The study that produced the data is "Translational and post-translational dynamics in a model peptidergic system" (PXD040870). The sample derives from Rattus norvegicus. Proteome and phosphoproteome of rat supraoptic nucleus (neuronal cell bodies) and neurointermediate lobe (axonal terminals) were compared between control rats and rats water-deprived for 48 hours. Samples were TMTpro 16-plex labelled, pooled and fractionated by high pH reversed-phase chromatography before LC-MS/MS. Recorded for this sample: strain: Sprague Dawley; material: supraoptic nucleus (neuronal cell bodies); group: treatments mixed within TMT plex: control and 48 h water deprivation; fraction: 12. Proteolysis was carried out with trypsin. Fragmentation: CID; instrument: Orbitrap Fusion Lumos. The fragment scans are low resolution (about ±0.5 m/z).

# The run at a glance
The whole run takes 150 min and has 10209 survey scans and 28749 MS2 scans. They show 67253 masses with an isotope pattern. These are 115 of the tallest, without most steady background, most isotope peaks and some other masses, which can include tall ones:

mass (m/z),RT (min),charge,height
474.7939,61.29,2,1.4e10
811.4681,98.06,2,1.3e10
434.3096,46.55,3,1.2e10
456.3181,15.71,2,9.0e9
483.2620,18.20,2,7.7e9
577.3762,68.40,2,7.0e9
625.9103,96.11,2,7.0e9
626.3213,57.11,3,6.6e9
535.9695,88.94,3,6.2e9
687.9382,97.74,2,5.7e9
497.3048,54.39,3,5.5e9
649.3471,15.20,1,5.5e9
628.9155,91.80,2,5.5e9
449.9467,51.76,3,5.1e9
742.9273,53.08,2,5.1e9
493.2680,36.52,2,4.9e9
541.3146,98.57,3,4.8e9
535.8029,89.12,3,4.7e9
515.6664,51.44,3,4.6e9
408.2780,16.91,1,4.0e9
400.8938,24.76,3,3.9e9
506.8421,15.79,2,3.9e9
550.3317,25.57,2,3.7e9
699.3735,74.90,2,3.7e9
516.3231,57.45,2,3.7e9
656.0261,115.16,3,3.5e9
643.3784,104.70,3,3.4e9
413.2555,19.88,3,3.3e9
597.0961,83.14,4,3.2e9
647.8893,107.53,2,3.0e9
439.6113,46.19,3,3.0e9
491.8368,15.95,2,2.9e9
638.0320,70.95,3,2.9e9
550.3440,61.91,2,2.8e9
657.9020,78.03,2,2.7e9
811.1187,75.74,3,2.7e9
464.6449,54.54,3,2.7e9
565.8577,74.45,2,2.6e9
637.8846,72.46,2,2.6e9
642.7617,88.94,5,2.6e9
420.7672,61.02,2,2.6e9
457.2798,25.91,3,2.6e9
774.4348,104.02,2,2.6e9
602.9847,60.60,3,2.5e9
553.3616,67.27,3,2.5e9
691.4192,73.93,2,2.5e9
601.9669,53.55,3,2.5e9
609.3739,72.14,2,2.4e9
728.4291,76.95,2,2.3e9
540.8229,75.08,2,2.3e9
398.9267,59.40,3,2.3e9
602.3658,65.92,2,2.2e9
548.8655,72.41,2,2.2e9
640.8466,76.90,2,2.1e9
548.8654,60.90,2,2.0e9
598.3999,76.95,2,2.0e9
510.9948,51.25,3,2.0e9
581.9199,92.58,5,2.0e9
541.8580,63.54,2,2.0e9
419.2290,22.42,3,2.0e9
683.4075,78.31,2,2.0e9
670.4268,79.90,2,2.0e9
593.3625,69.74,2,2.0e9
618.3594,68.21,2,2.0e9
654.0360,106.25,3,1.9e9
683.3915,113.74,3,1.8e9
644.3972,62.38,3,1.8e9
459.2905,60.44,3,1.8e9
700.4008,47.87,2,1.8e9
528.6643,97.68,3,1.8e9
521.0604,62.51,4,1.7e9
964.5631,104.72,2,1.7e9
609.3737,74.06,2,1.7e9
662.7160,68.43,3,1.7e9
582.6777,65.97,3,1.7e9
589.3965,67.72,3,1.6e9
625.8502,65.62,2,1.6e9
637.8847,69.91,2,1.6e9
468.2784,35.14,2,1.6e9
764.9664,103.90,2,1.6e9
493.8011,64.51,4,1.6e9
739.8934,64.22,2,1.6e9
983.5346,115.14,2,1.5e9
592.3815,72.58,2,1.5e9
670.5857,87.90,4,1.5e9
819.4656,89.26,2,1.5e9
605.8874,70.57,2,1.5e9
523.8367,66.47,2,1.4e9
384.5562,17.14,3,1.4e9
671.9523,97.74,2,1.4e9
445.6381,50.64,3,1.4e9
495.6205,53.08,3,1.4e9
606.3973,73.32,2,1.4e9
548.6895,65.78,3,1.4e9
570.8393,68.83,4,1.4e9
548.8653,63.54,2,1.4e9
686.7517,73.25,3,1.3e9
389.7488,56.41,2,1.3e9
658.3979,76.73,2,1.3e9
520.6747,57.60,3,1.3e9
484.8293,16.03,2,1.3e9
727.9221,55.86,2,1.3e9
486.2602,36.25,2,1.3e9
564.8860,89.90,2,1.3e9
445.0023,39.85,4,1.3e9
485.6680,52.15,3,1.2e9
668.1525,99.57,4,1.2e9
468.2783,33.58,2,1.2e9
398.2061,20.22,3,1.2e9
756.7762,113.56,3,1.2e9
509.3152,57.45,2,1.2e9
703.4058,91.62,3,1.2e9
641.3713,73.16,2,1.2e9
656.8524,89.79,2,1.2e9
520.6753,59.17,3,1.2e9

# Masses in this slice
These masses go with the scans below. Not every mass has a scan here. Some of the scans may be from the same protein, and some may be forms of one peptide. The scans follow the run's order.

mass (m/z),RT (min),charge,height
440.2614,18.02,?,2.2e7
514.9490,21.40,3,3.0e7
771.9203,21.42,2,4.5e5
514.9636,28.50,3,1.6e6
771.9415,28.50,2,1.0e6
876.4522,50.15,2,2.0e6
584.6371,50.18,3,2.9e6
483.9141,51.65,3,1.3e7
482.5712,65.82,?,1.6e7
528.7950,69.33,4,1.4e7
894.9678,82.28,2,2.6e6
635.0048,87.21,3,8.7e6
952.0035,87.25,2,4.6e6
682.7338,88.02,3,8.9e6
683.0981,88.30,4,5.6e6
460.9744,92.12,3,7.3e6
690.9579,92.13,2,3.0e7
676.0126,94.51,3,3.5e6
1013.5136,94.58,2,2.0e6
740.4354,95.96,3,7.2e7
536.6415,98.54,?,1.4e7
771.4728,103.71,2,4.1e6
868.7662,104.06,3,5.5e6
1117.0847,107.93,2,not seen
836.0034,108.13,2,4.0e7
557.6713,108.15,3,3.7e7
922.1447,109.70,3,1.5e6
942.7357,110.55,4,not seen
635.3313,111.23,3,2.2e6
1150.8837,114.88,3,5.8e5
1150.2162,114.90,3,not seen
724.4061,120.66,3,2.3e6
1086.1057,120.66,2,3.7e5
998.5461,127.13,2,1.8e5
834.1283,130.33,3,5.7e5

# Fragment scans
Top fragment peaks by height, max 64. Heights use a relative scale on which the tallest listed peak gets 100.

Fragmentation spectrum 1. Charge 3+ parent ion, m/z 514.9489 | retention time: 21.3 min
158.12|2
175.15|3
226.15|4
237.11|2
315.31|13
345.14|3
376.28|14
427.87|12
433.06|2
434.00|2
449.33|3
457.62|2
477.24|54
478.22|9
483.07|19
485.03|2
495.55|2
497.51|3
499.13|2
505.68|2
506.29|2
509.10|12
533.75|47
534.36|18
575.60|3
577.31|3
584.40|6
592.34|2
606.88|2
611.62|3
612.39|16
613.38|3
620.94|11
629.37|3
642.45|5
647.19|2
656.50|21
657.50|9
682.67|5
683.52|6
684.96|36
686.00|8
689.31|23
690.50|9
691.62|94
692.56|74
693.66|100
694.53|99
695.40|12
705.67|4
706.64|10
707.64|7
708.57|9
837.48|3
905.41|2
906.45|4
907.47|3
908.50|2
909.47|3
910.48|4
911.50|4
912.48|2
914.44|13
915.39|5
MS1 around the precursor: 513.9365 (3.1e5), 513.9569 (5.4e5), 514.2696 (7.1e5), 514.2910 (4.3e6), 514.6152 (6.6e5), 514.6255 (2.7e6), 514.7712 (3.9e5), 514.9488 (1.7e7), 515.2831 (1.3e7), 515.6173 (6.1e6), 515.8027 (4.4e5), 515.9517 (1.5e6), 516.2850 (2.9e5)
Rank 1: [TMTpro]-APRPQPDSSAGR
Assignment confidence: confident, 99%
Explained peaks: y5 (477.24), b7 2+ (533.75), b11 2+ (684.96), y7 (689.31), b10 2+ (656.50), b1 (376.28), y9 (914.44), b3 2+ (315.31), b5 2+ (427.87), p-H2O 3+ (509.10), b9 2+ (620.94), b4-H2O (708.57), y7 iso1 (690.50), y5 iso1 (478.22), y11 2+ (584.40), y9 iso1 (915.39), b5-NH3 (837.48), b8 2+ (577.31), y1 (175.15), b3 (629.37), y7 2+ (345.14), y6 (592.34), y1-NH3 (158.12)

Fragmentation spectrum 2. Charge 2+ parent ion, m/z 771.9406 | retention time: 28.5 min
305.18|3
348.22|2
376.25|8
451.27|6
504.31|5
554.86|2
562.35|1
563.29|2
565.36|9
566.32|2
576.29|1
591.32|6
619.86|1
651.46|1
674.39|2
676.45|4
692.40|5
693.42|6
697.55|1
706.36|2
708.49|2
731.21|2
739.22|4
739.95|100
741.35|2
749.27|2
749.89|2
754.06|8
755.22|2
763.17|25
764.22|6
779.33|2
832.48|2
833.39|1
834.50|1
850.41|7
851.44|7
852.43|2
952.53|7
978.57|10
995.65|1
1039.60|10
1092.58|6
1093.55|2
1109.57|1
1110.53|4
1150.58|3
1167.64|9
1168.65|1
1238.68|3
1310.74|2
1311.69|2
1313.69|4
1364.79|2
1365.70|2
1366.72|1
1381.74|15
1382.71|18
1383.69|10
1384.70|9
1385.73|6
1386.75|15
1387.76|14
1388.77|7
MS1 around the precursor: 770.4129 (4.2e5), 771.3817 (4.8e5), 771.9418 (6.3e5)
Rank 1: [TMTpro]-AQSTSAQNK[TMTpro]
Assignment confidence: confident, 99%
Explained peaks: p-H2O 2+ (763.17), y7 (1039.60), b7 (978.57), y2 (565.36), y8 (1167.64), b1 (376.25), b6 (850.41), y6 (952.53), b8 (1092.58), y3 (693.42), b3 (591.32), y1 (451.27), b4 (692.40), b2 (504.31), y3-NH3 (676.45), y8-NH3 (1150.58), y2 iso1 (566.32), b8 iso1 (1093.55), y8 iso1 (1168.65)

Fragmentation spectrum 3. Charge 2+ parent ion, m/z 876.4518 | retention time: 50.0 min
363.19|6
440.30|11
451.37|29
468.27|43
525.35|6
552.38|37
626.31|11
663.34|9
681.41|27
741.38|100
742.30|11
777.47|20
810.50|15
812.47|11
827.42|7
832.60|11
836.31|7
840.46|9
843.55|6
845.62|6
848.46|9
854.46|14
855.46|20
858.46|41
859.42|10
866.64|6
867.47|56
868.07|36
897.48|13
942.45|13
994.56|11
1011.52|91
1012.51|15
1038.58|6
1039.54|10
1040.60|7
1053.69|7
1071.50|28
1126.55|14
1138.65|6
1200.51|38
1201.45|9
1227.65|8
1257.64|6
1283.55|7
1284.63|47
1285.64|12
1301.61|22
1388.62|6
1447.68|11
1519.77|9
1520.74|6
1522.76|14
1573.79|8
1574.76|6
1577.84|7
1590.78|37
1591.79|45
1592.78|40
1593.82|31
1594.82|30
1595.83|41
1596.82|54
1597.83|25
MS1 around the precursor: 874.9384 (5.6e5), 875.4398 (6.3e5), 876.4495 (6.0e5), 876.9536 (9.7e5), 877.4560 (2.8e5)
Rank 1: [TMTpro]-YGTDNSEETK[TMTpro]
Assignment confidence: confident, 99%
Explained peaks: b4 (741.38), y6 (1011.52), p-H2O 2+ (867.47), y9 (1284.63), b1 (468.27), b8 (1200.51), y2 (552.38), y1 (451.37), b7 (1071.50), y3 (681.41), b9 (1301.61), b5 (855.46), y4 (810.50), y6 iso1 (1012.51), y7 (1126.55), y5 (897.48), b6 (942.45), y9 iso1 (1285.64), b4 iso1 (742.30), a1 (440.30), y6-NH3 (994.56), b3 (626.31), b8 iso1 (1201.45), y3-H2O (663.34), y8 (1227.65), a5 (827.42), b9-H2O (1283.55), b2 (525.35)

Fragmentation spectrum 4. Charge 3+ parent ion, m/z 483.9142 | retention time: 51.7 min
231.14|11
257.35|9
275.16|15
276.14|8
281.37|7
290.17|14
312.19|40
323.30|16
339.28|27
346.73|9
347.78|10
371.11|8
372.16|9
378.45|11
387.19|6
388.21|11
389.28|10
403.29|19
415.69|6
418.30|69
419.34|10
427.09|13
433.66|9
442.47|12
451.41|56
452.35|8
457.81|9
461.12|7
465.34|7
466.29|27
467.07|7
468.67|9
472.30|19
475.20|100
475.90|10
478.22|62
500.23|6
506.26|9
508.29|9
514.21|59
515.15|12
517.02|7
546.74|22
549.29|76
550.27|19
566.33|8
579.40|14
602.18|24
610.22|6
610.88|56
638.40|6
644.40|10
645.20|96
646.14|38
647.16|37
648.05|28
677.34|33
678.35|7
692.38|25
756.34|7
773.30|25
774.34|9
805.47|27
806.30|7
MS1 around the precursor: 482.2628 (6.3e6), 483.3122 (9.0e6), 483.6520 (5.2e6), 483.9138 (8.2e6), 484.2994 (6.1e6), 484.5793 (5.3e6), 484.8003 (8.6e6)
Rank 1: [TMTpro]-IMQQMSDHR
Assignment confidence: confident, 99%
Explained peaks: y5 (645.20), b2 (549.29), b1 (418.30), p-H2O 3+ (478.22), y4 (514.21), y7 2+ (451.41), y2 (312.19), y5 iso1 (646.14), b3 (677.34), b4 (805.47), y6 (773.30), b2 iso1 (550.27), b4 2+ (403.29), y5 2+ (323.30), y3 (427.09), y4 iso1 (515.15), b1 iso1 (419.34), b5 2+ (468.67), y6 iso1 (774.34), b4 iso1 (806.30), b3 iso1 (678.35), y6-NH3 (756.34), b8 2+ (638.40), y6 2+ (387.19)

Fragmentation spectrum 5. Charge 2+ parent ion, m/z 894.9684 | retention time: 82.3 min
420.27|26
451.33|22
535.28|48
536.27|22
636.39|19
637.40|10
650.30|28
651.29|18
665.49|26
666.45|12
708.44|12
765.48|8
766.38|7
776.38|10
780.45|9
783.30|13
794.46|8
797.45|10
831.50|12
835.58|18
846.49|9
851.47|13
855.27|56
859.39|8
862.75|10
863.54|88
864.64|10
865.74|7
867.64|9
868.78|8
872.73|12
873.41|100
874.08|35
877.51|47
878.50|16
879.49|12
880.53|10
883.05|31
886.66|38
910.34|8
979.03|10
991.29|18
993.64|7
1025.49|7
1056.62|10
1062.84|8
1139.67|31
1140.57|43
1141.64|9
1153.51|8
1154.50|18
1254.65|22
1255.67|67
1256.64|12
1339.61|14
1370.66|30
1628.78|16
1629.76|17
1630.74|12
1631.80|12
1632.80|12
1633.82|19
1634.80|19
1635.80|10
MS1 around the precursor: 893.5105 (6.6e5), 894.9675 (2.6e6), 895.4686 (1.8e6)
Rank 1: [TMTpro]-DN[Deamidated]DFINEGQK[TMTpro]
Assignment confidence: possible, 50%
Competing matches: [TMTpro]-DN[Deamidated]DFLNEGQK[TMTpro] - possible, 50%
These differ only by I and L, which have the same mass.
Explained peaks for the leading candidate: b2 (535.28), y7 (1139.67), b3 (650.30), b1 (420.27), y8 (1254.65), b2 iso1 (536.27), y1 (451.33), y3 (636.39), y5 (879.49), b4 (797.45), y3 iso1 (637.40), b4-NH3 (780.45), b7 (1153.51), y4 (765.48), b5 (910.34)

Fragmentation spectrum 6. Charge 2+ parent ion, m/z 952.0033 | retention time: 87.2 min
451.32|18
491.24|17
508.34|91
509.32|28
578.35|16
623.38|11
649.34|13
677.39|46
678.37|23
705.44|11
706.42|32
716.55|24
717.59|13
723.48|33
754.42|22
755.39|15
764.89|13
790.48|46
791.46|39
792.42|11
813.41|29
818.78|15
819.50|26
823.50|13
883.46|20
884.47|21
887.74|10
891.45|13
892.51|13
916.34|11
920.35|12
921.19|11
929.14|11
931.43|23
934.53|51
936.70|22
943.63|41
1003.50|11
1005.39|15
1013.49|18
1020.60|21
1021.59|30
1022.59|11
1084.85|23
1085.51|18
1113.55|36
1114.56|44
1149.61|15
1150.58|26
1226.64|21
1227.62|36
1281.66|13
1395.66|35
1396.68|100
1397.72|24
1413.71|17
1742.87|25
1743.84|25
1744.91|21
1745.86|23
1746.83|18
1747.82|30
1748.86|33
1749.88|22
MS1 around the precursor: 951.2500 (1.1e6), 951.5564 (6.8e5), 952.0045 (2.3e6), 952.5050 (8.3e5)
Rank 1: [TMTpro]-GESVITEEMN[Deamidated]GK[TMTpro]
Assignment confidence: confident, 98%
Explained peaks: y2 (508.34), b4 (677.39), b5 (790.48), y7 (1113.55), b10 (1395.66), y2 iso1 (509.32), b4 iso1 (678.37), y4 (754.42), y8 (1226.64), b7 (1020.60), y5 (883.46), y1 (451.32), b2 (491.24), b3 (578.35), b8 (1149.61), b6 (891.45), a4 (649.34), y3 (623.38)

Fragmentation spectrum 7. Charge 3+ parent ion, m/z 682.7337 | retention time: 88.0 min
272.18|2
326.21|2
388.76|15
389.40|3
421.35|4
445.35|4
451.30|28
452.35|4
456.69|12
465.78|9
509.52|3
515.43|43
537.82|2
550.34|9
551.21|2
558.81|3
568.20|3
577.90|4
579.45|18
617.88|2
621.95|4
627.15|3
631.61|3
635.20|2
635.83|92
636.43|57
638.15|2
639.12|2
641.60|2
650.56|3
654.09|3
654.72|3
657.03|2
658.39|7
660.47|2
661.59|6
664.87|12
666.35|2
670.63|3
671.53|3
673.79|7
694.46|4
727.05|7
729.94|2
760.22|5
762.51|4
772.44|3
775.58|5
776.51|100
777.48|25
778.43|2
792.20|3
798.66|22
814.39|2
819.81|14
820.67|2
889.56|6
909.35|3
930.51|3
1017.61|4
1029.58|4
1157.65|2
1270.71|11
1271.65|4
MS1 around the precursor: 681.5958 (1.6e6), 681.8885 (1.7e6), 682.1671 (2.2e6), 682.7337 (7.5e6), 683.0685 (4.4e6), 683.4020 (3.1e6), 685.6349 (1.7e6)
Rank 1: [TMTpro]-NNPAASAVQIPEVK[TMTpro]
Assignment confidence: confident, 99%
Explained peaks: y4 (776.51), b10 2+ (635.83), b8 2+ (515.43), y1 (451.30), y4 iso1 (777.48), b13 2+ (798.66), b9 2+ (579.45), y4 2+ (388.76), y10-NH3 2+ or y10-H2O 2+ (664.87), b7-H2O 2+ (456.69), b10 (1270.71), y2 (550.34), b7 2+ (465.78), y5 (889.56), y6 (1017.61), y1 iso1 (452.35), b8 (1029.58), b10 iso1 (1271.65), b5 (772.44), b7 (930.51), y7 2+ (558.81), y13 2+ (814.39), b9 (1157.65), y2 iso1 (551.21)

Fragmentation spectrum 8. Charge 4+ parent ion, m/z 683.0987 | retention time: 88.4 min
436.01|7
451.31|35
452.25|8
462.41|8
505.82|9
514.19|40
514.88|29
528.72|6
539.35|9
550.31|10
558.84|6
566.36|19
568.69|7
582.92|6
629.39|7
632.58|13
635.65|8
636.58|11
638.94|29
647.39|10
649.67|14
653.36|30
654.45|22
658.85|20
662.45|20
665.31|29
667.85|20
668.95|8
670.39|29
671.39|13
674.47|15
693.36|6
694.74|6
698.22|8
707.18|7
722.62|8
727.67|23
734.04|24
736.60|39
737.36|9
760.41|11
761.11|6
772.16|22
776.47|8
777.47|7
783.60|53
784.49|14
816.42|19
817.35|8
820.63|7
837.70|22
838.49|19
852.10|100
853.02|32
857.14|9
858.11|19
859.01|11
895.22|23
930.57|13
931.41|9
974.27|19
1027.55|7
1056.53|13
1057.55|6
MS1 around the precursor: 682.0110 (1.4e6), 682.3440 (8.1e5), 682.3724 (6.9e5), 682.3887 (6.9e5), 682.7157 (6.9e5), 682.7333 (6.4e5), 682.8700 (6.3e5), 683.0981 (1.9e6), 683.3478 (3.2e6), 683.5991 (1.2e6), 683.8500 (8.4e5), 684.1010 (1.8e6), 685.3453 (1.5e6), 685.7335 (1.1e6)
Rank 1: [TMTpro]-SFMISADMAHAVHPNYSDK[TMTpro]
Assignment confidence: confident, 99%
Explained peaks: b13 2+ (852.10), b12 2+ (783.60), y6 2+ (514.19), y10 2+ (736.60), y1 (451.31), y3 (653.36), b3 (670.39), b11 2+ (734.04), y13 2+ (895.22), y11 2+ (772.16), y12 2+ (837.70), y9 2+ (667.85), y4 (816.42), y2 (566.36), y15 2+ (974.27), y5 or y14 2+ (930.57), b3 iso1 (671.39), b7 (1056.53), b2 (539.35), y1 iso1 (452.25), y4 iso1 (817.35), y6 (1027.55), b7 iso1 (1057.55), y7 2+ (582.92)

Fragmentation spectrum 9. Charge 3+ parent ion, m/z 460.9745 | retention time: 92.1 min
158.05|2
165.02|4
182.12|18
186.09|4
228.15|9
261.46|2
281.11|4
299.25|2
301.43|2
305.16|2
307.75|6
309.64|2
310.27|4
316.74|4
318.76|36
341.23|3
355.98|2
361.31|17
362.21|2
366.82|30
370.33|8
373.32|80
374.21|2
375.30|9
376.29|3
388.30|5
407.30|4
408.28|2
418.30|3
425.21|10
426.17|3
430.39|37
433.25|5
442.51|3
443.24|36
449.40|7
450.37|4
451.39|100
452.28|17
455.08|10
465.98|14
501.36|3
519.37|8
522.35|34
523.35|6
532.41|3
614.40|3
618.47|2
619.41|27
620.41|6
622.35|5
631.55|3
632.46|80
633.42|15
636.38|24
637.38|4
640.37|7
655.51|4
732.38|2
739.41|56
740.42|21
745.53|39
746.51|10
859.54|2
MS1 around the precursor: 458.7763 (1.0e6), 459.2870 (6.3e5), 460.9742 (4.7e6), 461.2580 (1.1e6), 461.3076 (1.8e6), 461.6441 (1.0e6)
Rank 1: [TMTpro]-LTLLNAK[TMTpro]
Assignment confidence: confident, 99%
Explained peaks: y1 (451.39), b4 2+ (373.32), b3 (632.46), b4 (745.53), b5 2+ (430.39), y3 2+ (318.76), y2 (522.35), y3-NH3 (619.41), y3 (636.38), y1 iso1 (452.28), b3 iso1 (633.42), b6 2+ (465.98), p-H2O 3+ (455.08), b4 iso1 (746.51), y4 2+ (375.30), b2 (519.37), y2 iso1 (523.35), y3-NH3 iso1 (620.41), y3 iso1 (637.38), b2-H2O (501.36), b3-H2O (614.40), b1 (418.30), b5 (859.54)

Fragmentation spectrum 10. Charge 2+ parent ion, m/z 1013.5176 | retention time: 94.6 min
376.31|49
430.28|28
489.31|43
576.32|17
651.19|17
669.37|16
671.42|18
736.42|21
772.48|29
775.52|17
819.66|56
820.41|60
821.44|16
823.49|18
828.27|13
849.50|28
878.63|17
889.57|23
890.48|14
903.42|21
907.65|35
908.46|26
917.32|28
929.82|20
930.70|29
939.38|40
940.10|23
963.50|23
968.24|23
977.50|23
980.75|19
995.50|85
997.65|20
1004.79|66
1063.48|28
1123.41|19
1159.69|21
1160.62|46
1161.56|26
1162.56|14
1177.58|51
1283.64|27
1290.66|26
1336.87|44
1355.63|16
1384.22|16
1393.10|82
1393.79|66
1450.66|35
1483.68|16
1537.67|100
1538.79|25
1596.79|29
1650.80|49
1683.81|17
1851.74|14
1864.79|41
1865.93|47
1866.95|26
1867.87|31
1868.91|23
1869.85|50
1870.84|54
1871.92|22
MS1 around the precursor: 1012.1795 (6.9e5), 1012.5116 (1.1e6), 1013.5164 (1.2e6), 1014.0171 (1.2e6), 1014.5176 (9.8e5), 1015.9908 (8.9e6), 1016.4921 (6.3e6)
Rank 1: [TMTpro]-AISC[Carbamidomethyl]LNC[Carbamidomethyl]MTQLSPAR
Assignment confidence: confident, 99%
Explained peaks: y13 (1537.67), p-H2O 2+ (1004.79), y10 (1177.58), y14 (1650.80), b1 (376.31), b2 (489.31), y12 (1450.66), b11 (1596.79), y7 (772.48), b5 (849.50), y4 (430.28), y9 (1063.48), y11 (1290.66), y13 iso1 (1538.79), b6 (963.50), y8 (903.42), b4 (736.42), y6 (671.42), b12 (1683.81), b3 (576.32), b9 (1355.63), b10 (1483.68)

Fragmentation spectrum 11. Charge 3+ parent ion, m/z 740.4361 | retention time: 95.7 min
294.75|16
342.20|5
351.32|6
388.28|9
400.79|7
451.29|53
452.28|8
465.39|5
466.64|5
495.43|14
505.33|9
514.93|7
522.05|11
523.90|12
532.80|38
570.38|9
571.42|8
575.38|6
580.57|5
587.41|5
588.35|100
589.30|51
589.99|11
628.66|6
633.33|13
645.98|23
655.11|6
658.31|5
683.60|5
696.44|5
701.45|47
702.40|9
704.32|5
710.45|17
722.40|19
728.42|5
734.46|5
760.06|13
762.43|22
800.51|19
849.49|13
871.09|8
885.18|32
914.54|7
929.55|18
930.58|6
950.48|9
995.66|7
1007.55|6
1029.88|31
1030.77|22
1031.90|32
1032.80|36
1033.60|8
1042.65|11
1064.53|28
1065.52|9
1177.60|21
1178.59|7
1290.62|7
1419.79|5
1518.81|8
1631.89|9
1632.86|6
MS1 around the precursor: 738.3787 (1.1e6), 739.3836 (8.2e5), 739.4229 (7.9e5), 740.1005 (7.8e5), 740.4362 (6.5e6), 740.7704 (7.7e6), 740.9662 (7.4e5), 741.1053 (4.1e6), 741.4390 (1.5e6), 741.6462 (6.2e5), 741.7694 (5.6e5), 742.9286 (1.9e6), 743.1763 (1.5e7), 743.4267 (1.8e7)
Rank 1: [TMTpro]-SIQESTGGIIEVLHK[TMTpro]
Assignment confidence: confident, 99%
Explained peaks: y2 (588.35), y1 (451.29), y3 (701.45), b8 2+ (532.80), b14 2+ (885.18), b8 (1064.53), b10 2+ (645.98), b4 (762.43), b9 (1177.60), y4 (800.51), y5 (929.55), b11 2+ (710.45), y2 2+ (294.75), b7-H2O 2+ (495.43), b3 (633.33), b5 (849.49), b12 2+ (760.06), b8-H2O 2+ or y12-H2O 3+ (523.90), y6 (1042.65), y6 2+ (522.05), y3 iso1 (702.40), b13 (1631.89), b6 (950.48), b8 iso1 (1065.52), b2 (505.33), y2-H2O (570.38), b12 (1518.81), y1 iso1 (452.28), y4 2+ (400.79), b9 iso1 (1178.59), b10 (1290.62), y14 2+ (914.54), y3 2+ (351.32), b7 (1007.55), b13 iso1 (1632.86), y5 iso1 (930.58), b11 (1419.79), y5 2+ (465.39)

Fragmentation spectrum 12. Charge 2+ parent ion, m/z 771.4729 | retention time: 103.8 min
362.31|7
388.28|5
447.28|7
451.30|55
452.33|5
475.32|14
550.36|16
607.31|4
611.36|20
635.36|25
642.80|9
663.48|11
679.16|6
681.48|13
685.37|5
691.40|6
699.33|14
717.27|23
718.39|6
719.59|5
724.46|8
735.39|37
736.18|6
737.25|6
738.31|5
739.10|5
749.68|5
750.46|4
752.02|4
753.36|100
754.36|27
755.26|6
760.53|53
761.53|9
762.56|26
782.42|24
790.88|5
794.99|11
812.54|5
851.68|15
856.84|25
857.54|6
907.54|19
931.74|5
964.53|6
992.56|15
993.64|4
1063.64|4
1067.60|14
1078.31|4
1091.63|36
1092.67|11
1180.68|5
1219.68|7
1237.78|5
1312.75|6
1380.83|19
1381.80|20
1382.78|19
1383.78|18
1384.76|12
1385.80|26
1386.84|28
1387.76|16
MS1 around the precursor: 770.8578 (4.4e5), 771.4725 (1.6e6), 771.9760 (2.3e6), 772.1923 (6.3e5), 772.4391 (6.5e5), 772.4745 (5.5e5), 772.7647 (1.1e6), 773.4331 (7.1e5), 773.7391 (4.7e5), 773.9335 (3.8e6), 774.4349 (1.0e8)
Rank 1: [TMTpro]-GLC[Carbamidomethyl]FPLVK[TMTpro]
Assignment confidence: confident, 99%
Explained peaks: y1 (451.30), y4 (760.53), b7 (1091.63), p-H2O 2+ (762.56), b3 (635.36), b4 (782.42), y5 (907.54), y2 (550.36), b6 (992.56), b2 (475.32), y6 (1067.60), y3 (663.48), b7 iso1 (1092.67), y4 iso1 (761.53), b1 (362.31), a2 (447.28), a6 (964.53), y7 (1180.68), y1 iso1 (452.33), a7 (1063.64), a3 (607.31), b6 iso1 (993.64)

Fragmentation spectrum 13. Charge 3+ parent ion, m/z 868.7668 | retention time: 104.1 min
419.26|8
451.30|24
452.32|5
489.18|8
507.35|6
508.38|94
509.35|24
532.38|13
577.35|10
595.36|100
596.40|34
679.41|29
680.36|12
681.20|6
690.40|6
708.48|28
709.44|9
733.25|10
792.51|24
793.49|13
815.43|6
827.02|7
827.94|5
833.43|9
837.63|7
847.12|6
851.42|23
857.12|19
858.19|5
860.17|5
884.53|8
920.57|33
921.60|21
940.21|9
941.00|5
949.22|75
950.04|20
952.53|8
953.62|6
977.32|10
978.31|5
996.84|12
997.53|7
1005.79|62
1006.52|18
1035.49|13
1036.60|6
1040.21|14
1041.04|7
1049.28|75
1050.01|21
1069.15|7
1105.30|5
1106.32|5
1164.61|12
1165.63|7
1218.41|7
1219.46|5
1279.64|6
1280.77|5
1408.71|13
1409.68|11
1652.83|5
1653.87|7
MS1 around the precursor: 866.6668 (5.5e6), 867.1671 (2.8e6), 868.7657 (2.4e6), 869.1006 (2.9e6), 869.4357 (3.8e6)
Rank 1: [TMTpro]-NLFLQDEDEDEDELSGK[TMTpro]
Assignment confidence: confident, 99%
Explained peaks: y3 (595.36), y2 (508.38), b13 2+ (949.22), b15 2+ (1049.28), b14 2+ (1005.79), y3 iso1 (596.40), b5 (920.57), b3 (679.41), y4 (708.48), b4 (792.51), y1 (451.30), y2 iso1 (509.35), b5 iso1 (921.60), b15-H2O 2+ (1040.21), b2 (532.38), b6 (1035.49), b9 (1408.71), b4 iso1 (793.49), b3 iso1 (680.36), b7 (1164.61), b9 iso1 (1409.68), y3-H2O (577.35), b13-H2O 2+ (940.21), y4 iso1 (709.44), b1 (419.26), y6 (952.53), b12 2+ (884.53), b11 2+ (827.02), b7 iso1 (1165.63), y5 (837.63), b8 (1279.64), y4-H2O (690.40), y6 iso1 (953.62), b6 iso1 (1036.60), b8 iso1 (1280.77), y1 iso1 (452.32), b11 (1652.83)

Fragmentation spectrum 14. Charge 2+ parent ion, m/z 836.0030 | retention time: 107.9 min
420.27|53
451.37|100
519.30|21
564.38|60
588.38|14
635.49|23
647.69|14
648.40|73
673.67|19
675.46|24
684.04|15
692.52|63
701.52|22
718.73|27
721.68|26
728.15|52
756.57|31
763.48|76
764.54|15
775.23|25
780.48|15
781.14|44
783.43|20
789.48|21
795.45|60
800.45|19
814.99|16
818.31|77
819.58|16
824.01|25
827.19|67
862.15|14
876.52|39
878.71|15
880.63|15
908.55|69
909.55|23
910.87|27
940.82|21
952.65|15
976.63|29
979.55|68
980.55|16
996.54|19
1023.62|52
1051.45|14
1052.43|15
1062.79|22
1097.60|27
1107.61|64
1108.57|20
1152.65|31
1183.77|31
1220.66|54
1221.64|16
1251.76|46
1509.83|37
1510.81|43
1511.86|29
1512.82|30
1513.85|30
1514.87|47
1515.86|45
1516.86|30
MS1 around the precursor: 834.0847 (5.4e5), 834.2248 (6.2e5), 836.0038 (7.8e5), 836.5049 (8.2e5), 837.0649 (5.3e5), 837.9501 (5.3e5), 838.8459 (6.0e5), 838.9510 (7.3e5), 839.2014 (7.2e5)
Rank 1: [TMTpro]-DVEFLAQLK[TMTpro]
Assignment confidence: confident, 99%
Explained peaks: y1 (451.37), y4 (763.48), b3 (648.40), b5 (908.55), b6 (979.55), p-H2O 2+ (827.19), b7 (1107.61), y3 (692.52), y2 (564.38), b4 (795.45), b8 (1220.66), b1 (420.27), y6 (1023.62), y8 (1251.76), y5 (876.52), y7 (1152.65), y3-NH3 (675.46), b5 iso1 (909.55), b2 (519.30), b7 iso1 (1108.57), b8 iso1 (1221.64), b6 iso1 (980.55), y4 iso1 (764.54)

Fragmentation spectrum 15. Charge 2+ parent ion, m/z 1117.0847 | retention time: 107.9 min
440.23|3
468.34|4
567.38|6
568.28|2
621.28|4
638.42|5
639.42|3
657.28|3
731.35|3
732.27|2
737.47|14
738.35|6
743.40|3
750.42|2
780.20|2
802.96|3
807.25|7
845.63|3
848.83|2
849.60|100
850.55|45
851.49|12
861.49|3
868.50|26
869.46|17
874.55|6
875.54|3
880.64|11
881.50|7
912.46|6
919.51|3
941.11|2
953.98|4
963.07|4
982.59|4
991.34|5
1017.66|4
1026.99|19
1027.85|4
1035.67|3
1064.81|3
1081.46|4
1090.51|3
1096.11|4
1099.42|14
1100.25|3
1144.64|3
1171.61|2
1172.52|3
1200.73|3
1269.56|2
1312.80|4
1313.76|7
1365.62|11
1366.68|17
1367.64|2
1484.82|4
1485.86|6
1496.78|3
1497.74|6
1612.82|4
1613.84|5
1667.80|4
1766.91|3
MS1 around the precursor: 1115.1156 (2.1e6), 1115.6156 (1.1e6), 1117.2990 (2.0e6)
Rank 1: [TMTpro]-YVAVMPPHIGDQPLTGAY
Assignment confidence: confident, 99%
Explained peaks: b5 (868.50), b17 2+ (1026.99), b5 iso1 (869.46), b4 (737.47), y13 (1365.62), b4 iso1 (738.35), b2 (567.38), b3 (638.42), b11 (1484.82), b1 (468.34), b9 (1312.80), y6 (621.28), b12 (1612.82), y14 (1496.78), a1 (440.23), y7-H2O (731.35), b2 iso1 (568.28)

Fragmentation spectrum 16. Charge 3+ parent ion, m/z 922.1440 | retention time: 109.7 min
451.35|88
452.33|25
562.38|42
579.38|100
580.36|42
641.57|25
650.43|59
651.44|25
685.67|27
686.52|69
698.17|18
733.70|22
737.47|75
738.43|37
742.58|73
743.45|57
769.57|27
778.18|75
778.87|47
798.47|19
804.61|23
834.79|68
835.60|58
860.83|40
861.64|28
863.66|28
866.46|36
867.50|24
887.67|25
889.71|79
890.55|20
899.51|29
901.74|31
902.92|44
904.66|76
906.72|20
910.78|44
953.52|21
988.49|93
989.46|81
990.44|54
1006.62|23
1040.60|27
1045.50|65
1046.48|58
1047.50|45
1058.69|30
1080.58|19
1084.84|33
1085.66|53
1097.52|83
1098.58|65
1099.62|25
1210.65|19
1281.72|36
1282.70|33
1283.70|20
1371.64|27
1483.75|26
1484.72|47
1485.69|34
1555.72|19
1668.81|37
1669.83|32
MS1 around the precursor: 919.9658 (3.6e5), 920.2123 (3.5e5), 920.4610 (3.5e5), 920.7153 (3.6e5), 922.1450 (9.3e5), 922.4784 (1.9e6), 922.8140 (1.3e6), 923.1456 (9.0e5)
Rank 1: [TMTpro]-SFC[Carbamidomethyl]SMAGPN[Deamidated]LIAIGSSESAQK[TMTpro]
Assignment confidence: probable, 90%
Explained peaks: y2 (579.38), b6 (988.49), y1 (451.35), y8 (1097.52), b12 2+ (778.18), y4 (737.47), b11 2+ (742.58), b13 2+ (834.79), b7 (1045.50), y8 iso1 (1098.58), y3 (650.43), y2 iso1 (580.36), y14 2+ (860.83), y4 iso1 (738.43), y10 (1281.72), y5 (866.46), y10 iso1 (1282.70), b5-H2O (899.51), y7 (1040.60), b10 2+ (685.67), b11 (1483.75), y1 iso1 (452.33), y3 iso1 (651.44), y10 2+ (641.57), y5 iso1 (867.50), y6 (953.52), b15 2+ (906.72), y9 (1210.65), y8-NH3 (1080.58), y11 2+ (698.17)

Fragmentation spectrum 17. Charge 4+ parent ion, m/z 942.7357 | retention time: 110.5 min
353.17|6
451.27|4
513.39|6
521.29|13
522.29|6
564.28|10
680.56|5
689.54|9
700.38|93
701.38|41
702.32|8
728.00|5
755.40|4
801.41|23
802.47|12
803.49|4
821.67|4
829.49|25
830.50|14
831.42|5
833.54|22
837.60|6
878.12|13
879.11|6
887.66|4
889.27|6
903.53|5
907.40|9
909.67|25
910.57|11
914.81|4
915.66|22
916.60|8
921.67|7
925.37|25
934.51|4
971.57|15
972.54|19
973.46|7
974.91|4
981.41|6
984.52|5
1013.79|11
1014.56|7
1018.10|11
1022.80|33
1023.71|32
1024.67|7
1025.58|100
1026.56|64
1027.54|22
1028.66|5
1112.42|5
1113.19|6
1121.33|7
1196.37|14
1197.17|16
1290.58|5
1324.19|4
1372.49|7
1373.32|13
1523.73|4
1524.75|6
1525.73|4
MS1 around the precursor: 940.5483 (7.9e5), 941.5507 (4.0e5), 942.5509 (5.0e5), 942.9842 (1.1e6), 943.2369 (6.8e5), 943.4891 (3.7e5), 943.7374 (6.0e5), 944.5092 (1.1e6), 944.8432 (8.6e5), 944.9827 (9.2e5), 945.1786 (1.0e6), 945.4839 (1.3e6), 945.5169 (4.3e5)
Rank 1: [TMTpro]-GAMPPAPVPPGTPAPPGPAAM[Oxidation]MPDGTLGLTPPTTER
Assignment confidence: possible, 45%
Competing matches: [TMTpro]-GAMPPAPVPPGTPAPPGPAAMM[Oxidation]PDGTLGLTPPTTER - possible, 40%
Localization is not certain.
Explained peaks for the leading candidate: b8 (1025.58), y6 (700.38), b8 iso1 (1026.56), y6 iso1 (701.38), b6 (829.49), y7 (801.41), b23-H2O 2+ (1197.17), y9 (971.57), b6 iso1 (830.50), y24 2+ (1196.37), y7 iso1 (802.47), b3 (564.28), b12 2+ (689.54), y14 2+ (728.00)

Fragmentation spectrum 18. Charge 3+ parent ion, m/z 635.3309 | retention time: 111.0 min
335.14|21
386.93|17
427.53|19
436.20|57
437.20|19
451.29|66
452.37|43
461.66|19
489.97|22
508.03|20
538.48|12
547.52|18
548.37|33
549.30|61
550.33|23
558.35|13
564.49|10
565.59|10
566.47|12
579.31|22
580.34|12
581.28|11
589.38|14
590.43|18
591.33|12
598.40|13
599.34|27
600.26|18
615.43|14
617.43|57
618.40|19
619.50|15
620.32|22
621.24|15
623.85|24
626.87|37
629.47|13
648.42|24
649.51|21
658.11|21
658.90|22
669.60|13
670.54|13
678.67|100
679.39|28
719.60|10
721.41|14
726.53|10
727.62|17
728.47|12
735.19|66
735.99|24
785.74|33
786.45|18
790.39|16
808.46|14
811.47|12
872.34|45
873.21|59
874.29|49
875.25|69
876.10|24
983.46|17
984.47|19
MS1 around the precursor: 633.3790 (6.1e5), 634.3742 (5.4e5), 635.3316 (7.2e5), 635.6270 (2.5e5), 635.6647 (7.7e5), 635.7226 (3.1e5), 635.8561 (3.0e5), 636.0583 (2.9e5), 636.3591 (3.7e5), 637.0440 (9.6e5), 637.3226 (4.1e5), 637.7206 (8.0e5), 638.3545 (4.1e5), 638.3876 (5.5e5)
Rank 1: [TMTpro]-DSLTSLGDYVLTC[Carbamidomethyl]R
Assignment confidence: probable, 90%
Explained peaks: b10 2+ (678.67), b11 2+ (735.19), y4 (549.30), y3 (436.20), b12 2+ (785.74), y5 (648.42), y4 iso1 (550.33), b7 2+ (489.97), b3 (620.32), y2 (335.14), y3 iso1 (437.20), b8 2+ (547.52), y8 (983.46), b5-H2O (790.39), b4 (721.41), b5 (808.46), y6 (811.47)

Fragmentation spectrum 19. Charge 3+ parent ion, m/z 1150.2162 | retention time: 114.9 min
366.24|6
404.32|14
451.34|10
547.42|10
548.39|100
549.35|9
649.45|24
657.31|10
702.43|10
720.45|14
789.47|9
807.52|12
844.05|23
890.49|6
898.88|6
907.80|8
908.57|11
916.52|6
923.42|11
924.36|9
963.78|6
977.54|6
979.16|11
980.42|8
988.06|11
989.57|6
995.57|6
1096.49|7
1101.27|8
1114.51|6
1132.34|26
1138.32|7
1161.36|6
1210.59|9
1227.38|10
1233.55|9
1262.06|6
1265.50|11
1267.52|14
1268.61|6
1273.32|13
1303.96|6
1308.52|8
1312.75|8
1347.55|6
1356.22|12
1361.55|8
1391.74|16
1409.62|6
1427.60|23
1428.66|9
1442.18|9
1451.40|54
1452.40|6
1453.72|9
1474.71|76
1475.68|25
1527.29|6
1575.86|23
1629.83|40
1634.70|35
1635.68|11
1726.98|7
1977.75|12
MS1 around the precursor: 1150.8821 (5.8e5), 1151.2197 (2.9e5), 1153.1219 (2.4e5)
Rank 1: [TMTpro]-VPDDDEEEQIC[Carbamidomethyl]PFVEDMTSTSATPK[TMTpro]
Assignment confidence: confident, 99%
Explained peaks: y2 (548.39), b10 or y23 2+ (1474.71), b23 2+ (1451.40), b11 (1634.70), y3 (649.45), b22-H2O 2+ (1391.74), b1 (404.32), y4 (720.45), y5 (807.52), b21-H2O 2+ (1356.22), b11 iso1 (1635.68), y15 2+ (988.06), y15-H2O 2+ (979.16), y6 (908.57), y1 (451.34), y4-H2O (702.43), b18 2+ (1227.38), y2 iso1 (549.35), y5-H2O (789.47), b8 (1233.55), y9-NH3 (1210.59), y11-H2O (1453.72), b23-H2O 2+ (1442.18), b14-H2O 2+ (980.42), b9 (1361.55), b20-H2O 2+ (1312.75), y14 2+ (907.80), y8 (1096.49), b19-H2O 2+ (1262.06), y7 (995.57), y7-H2O (977.54), b4 2+ (366.24), b14 2+ (989.57), y6-H2O (890.49)

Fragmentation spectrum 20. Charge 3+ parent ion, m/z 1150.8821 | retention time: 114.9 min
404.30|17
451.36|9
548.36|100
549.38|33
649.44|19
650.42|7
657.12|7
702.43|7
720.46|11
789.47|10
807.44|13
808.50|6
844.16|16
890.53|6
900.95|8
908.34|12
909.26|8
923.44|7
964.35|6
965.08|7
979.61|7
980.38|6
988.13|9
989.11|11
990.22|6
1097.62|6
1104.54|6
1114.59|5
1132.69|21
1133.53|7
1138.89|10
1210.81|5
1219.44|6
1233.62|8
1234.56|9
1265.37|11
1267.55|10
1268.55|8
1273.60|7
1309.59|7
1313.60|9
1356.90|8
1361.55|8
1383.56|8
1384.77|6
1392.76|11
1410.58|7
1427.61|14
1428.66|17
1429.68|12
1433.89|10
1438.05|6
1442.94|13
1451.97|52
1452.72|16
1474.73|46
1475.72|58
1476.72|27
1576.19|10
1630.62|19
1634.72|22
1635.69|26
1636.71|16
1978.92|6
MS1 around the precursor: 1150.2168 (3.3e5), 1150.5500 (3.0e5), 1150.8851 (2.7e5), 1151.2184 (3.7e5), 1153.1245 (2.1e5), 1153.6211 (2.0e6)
Rank 1: [TMTpro]-VPDDDEEEQIC[Carbamidomethyl]PFVEDMTSTSATPK[TMTpro] as its M+2 isotope
Assignment confidence: probable, 90%
Competing matches: [TMTpro]-VPDDDEEEQ[Deamidated]IC[Carbamidomethyl]PFVEDMTSTSATPK[TMTpro] as its M+1 isotope - unlikely, 5%
A deamidated peptide is hard to tell from a heavier isotope of the unmodified one.
Explained peaks for the leading candidate: y2 (548.36), b10 or y23 2+ (1474.73), y2 iso1 (549.38), b11 iso1 (1635.69), b11 (1634.72), y3 (649.44), b1 (404.30), y5 (807.44), y14 2+ or y6 (908.34), y4 (720.46), y5-H2O (789.47), y15 2+ (988.13), y1 (451.36), b8 (1233.62), b9 (1361.55), y3 iso1 (650.42), y4-H2O (702.43), y5 iso1 (808.50), b7 (1104.54), y6-H2O (890.53)

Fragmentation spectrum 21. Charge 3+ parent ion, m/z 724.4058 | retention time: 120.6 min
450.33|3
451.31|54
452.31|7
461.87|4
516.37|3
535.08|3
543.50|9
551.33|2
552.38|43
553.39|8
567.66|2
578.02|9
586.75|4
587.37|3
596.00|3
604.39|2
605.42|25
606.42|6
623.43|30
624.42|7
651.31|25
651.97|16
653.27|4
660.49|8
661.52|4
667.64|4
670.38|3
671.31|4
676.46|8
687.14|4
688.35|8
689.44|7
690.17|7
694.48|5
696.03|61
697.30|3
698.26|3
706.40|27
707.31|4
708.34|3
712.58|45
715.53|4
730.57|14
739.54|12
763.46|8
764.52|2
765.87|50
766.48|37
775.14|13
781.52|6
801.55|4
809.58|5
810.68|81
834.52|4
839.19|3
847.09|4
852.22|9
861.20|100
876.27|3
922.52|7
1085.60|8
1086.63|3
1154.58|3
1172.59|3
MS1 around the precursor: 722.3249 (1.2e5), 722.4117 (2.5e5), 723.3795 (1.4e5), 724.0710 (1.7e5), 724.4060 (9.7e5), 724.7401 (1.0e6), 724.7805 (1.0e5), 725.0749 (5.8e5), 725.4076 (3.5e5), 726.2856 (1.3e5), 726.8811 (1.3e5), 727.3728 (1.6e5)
Rank 1: [TMTpro]-GLGNYLYSFASAATK[TMTpro]
Assignment confidence: confident, 99%
Explained peaks: b14 2+ (861.20), b13 2+ (810.68), b10 2+ (696.03), y1 (451.31), b12-H2O 2+ (765.87), y2 (552.38), y3 (623.43), b9-H2O 2+ (651.31), y3-H2O (605.42), b11-H2O 2+ (730.57), b12 2+ (775.14), b11 2+ (739.54), b14-H2O 2+ (852.22), b7 2+ (543.50), b8-H2O 2+ (578.02), y11 2+ or y5-H2O (763.46), b7 (1085.60), b9 2+ (660.49), y4-H2O (676.46), y2 iso1 (553.39), y1 iso1 (452.31), y3 iso1 (624.42), b6 (922.52), y5 (781.52), y4 (694.48), b5 (809.58), y6-H2O (834.52), b8-H2O (1154.58), b8 (1172.59)

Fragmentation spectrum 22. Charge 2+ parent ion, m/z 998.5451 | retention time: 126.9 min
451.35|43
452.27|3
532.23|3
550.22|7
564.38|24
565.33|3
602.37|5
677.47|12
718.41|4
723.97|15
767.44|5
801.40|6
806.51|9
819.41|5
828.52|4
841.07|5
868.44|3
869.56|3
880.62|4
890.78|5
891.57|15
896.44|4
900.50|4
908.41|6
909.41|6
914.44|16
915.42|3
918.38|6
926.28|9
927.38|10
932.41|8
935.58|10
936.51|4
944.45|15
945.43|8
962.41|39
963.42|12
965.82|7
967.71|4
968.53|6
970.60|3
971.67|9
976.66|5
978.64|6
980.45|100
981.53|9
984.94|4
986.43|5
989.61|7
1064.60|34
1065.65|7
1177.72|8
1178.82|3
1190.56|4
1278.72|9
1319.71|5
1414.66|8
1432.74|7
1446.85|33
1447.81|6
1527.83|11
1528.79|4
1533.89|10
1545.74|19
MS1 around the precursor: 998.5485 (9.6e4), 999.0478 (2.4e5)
Rank 1: DVTFSPATIEEELIK[TMTpro]
Assignment confidence: confident, 99%
Explained peaks: y1 (451.35), y6 (1064.60), y10 (1446.85), y2 (564.38), b14 (1545.74), b9-H2O (914.44), y13 2+ (891.57), y10 2+ (723.97), y3 (677.47), b14-H2O (1527.83), y5 (935.58), y11 (1533.89), y4 (806.51), y8 (1278.72), b9 (932.41), y7 (1177.72), b13-H2O (1414.66), p-H2O 2+ (989.61), b13 (1432.74), b5 (550.22), y6 iso1 (1065.65), b8-H2O (801.40), y10 iso1 (1447.81), y11 2+ (767.44), b12 (1319.71), y12 2+ (841.07), b8 (819.41), b11 (1190.56), b7 (718.41), y5 iso1 (936.51), b14-H2O iso1 (1528.79), y7 iso1 (1178.82), b5-H2O (532.23), y1 iso1 (452.27), y2 iso1 (565.33), b9-H2O iso1 (915.42)

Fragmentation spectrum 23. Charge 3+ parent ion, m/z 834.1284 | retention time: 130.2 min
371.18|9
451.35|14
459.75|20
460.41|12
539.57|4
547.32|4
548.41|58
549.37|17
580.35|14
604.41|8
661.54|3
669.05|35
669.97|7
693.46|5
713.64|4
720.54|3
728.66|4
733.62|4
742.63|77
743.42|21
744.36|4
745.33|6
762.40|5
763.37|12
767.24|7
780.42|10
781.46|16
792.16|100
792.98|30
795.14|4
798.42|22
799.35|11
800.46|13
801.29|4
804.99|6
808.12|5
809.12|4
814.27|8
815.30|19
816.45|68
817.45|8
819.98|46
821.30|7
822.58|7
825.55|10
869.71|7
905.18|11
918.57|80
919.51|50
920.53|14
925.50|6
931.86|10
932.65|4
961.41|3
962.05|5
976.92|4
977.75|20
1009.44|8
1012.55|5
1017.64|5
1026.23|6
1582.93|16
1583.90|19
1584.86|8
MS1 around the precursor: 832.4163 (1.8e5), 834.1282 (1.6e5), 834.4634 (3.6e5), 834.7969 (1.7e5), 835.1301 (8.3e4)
Rank 1: [TMTpro]-SPITFEVEEFVPC[Carbamidomethyl]IPK[TMTpro]
Assignment confidence: probable, 90%
Explained peaks: b11 2+ (792.16), y5 (918.57), b10 2+ (742.63), y2 (548.41), y5 iso1 (919.51), b9 2+ (669.05), y5 2+ (459.75), b11 iso1 (1583.90), y2 iso1 (549.37), b11 (1582.93), y1 (451.35), b8 2+ (604.41), a5 (822.58), y6 (1017.64), b10-H2O 2+ (733.62), b6-H2O (961.41), y3 (661.54)

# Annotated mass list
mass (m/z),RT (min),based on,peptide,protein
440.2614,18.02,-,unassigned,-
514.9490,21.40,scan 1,[TMTpro]-APRPQPDSSAGR,Wfs1
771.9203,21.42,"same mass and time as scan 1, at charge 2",[TMTpro]-APRPQPDSSAGR,Wfs1
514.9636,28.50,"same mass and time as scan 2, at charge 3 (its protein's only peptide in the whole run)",[TMTpro]-AQSTSAQNK[TMTpro],RT1-Db1 (rests on one peptide)
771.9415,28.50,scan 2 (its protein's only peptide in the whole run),[TMTpro]-AQSTSAQNK[TMTpro],RT1-Db1 (rests on one peptide)
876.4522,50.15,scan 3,[TMTpro]-YGTDNSEETK[TMTpro],Ogn
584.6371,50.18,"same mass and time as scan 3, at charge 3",[TMTpro]-YGTDNSEETK[TMTpro],Ogn
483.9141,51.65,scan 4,[TMTpro]-IMQQMSDHR,Ddah1
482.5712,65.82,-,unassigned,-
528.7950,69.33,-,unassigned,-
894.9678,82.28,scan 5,[TMTpro]-DN[Deamidated]DFINEGQK[TMTpro] (I or L uncertain),Pip4k2a (or a close relative)
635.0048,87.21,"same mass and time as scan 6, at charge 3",[TMTpro]-GESVITEEMN[Deamidated]GK[TMTpro],Epb41l2
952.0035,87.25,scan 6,[TMTpro]-GESVITEEMN[Deamidated]GK[TMTpro],Epb41l2
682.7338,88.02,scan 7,[TMTpro]-NNPAASAVQIPEVK[TMTpro],Zfr
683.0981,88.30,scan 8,[TMTpro]-SFMISADMAHAVHPNYSDK[TMTpro],Dnpep
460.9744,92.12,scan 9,[TMTpro]-LTLLNAK[TMTpro],Ogn
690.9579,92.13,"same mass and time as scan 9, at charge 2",[TMTpro]-LTLLNAK[TMTpro],Ogn
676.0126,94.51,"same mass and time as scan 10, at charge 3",[TMTpro]-AISC[Carbamidomethyl]LNC[Carbamidomethyl]MTQLSPAR,Wfs1
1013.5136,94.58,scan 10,[TMTpro]-AISC[Carbamidomethyl]LNC[Carbamidomethyl]MTQLSPAR,Wfs1
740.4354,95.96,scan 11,[TMTpro]-SIQESTGGIIEVLHK[TMTpro],Hsd17b4
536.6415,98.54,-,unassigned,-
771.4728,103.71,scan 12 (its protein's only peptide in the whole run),[TMTpro]-GLC[Carbamidomethyl]FPLVK[TMTpro],Slc35b2 (rests on one peptide)
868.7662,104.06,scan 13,[TMTpro]-NLFLQDEDEDEDELSGK[TMTpro],Wfs1
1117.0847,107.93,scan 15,[TMTpro]-YVAVMPPHIGDQPLTGAY,Blvrb
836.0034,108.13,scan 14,[TMTpro]-DVEFLAQLK[TMTpro],Pip4k2a (or a close relative)
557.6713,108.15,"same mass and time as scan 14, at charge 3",[TMTpro]-DVEFLAQLK[TMTpro],Pip4k2a (or a close relative)
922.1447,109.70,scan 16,[TMTpro]-SFC[Carbamidomethyl]SMAGPN[Deamidated]LIAIGSSESAQK[TMTpro],Ddah1
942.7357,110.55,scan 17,[TMTpro]-GAMPPAPVPPGTPAPPGPAAM[Oxidation]MPDGTLGLTPPTTER (site uncertain),Nono
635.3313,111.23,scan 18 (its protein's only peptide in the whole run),[TMTpro]-DSLTSLGDYVLTC[Carbamidomethyl]R,Sh2d3c (rests on one peptide)
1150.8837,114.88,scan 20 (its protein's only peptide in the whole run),[TMTpro]-VPDDDEEEQIC[Carbamidomethyl]PFVEDMTSTSATPK[TMTpro] as its M+2 isotope,Phactr4 (rests on one peptide)
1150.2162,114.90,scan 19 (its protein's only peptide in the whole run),[TMTpro]-VPDDDEEEQIC[Carbamidomethyl]PFVEDMTSTSATPK[TMTpro],Phactr4 (rests on one peptide)
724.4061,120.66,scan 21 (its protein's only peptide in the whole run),[TMTpro]-GLGNYLYSFASAATK[TMTpro],Syap1 (rests on one peptide)
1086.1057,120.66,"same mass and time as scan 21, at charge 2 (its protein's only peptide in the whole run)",[TMTpro]-GLGNYLYSFASAATK[TMTpro],Syap1 (rests on one peptide)
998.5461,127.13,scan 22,DVTFSPATIEEELIK[TMTpro],Manf
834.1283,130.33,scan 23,[TMTpro]-SPITFEVEEFVPC[Carbamidomethyl]IPK[TMTpro],Dock9

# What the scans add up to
- Scans 1, 10 and 13: 3 peptides of Wolframin ER transmembrane glycoprotein (Wfs1, E9PT53). These scans cover residues 96-107, 316-332 and 897-911 of its 943 residues.
- Scans 3 and 9: 2 peptides of Mimecan (Ogn, A0ABK0M5J2). These scans cover residues 139-148 and 295-301 of its 403 residues.
- Scans 4 and 16: 2 peptides of N(G),N(G)-dimethylarginine dimethylaminohydrolase 1 (Ddah1, O08557). These scans cover residues 176-196 and 200-208 of its 285 residues.
- Scans 5 and 14: 2 peptides of Phosphatidylinositol 5-phosphate 4-kinase type-2 alpha (Pip4k2a, Q9R0I8). These scans cover residues 235-244 and 262-270 of its 406 residues. Each could also come from a close relative.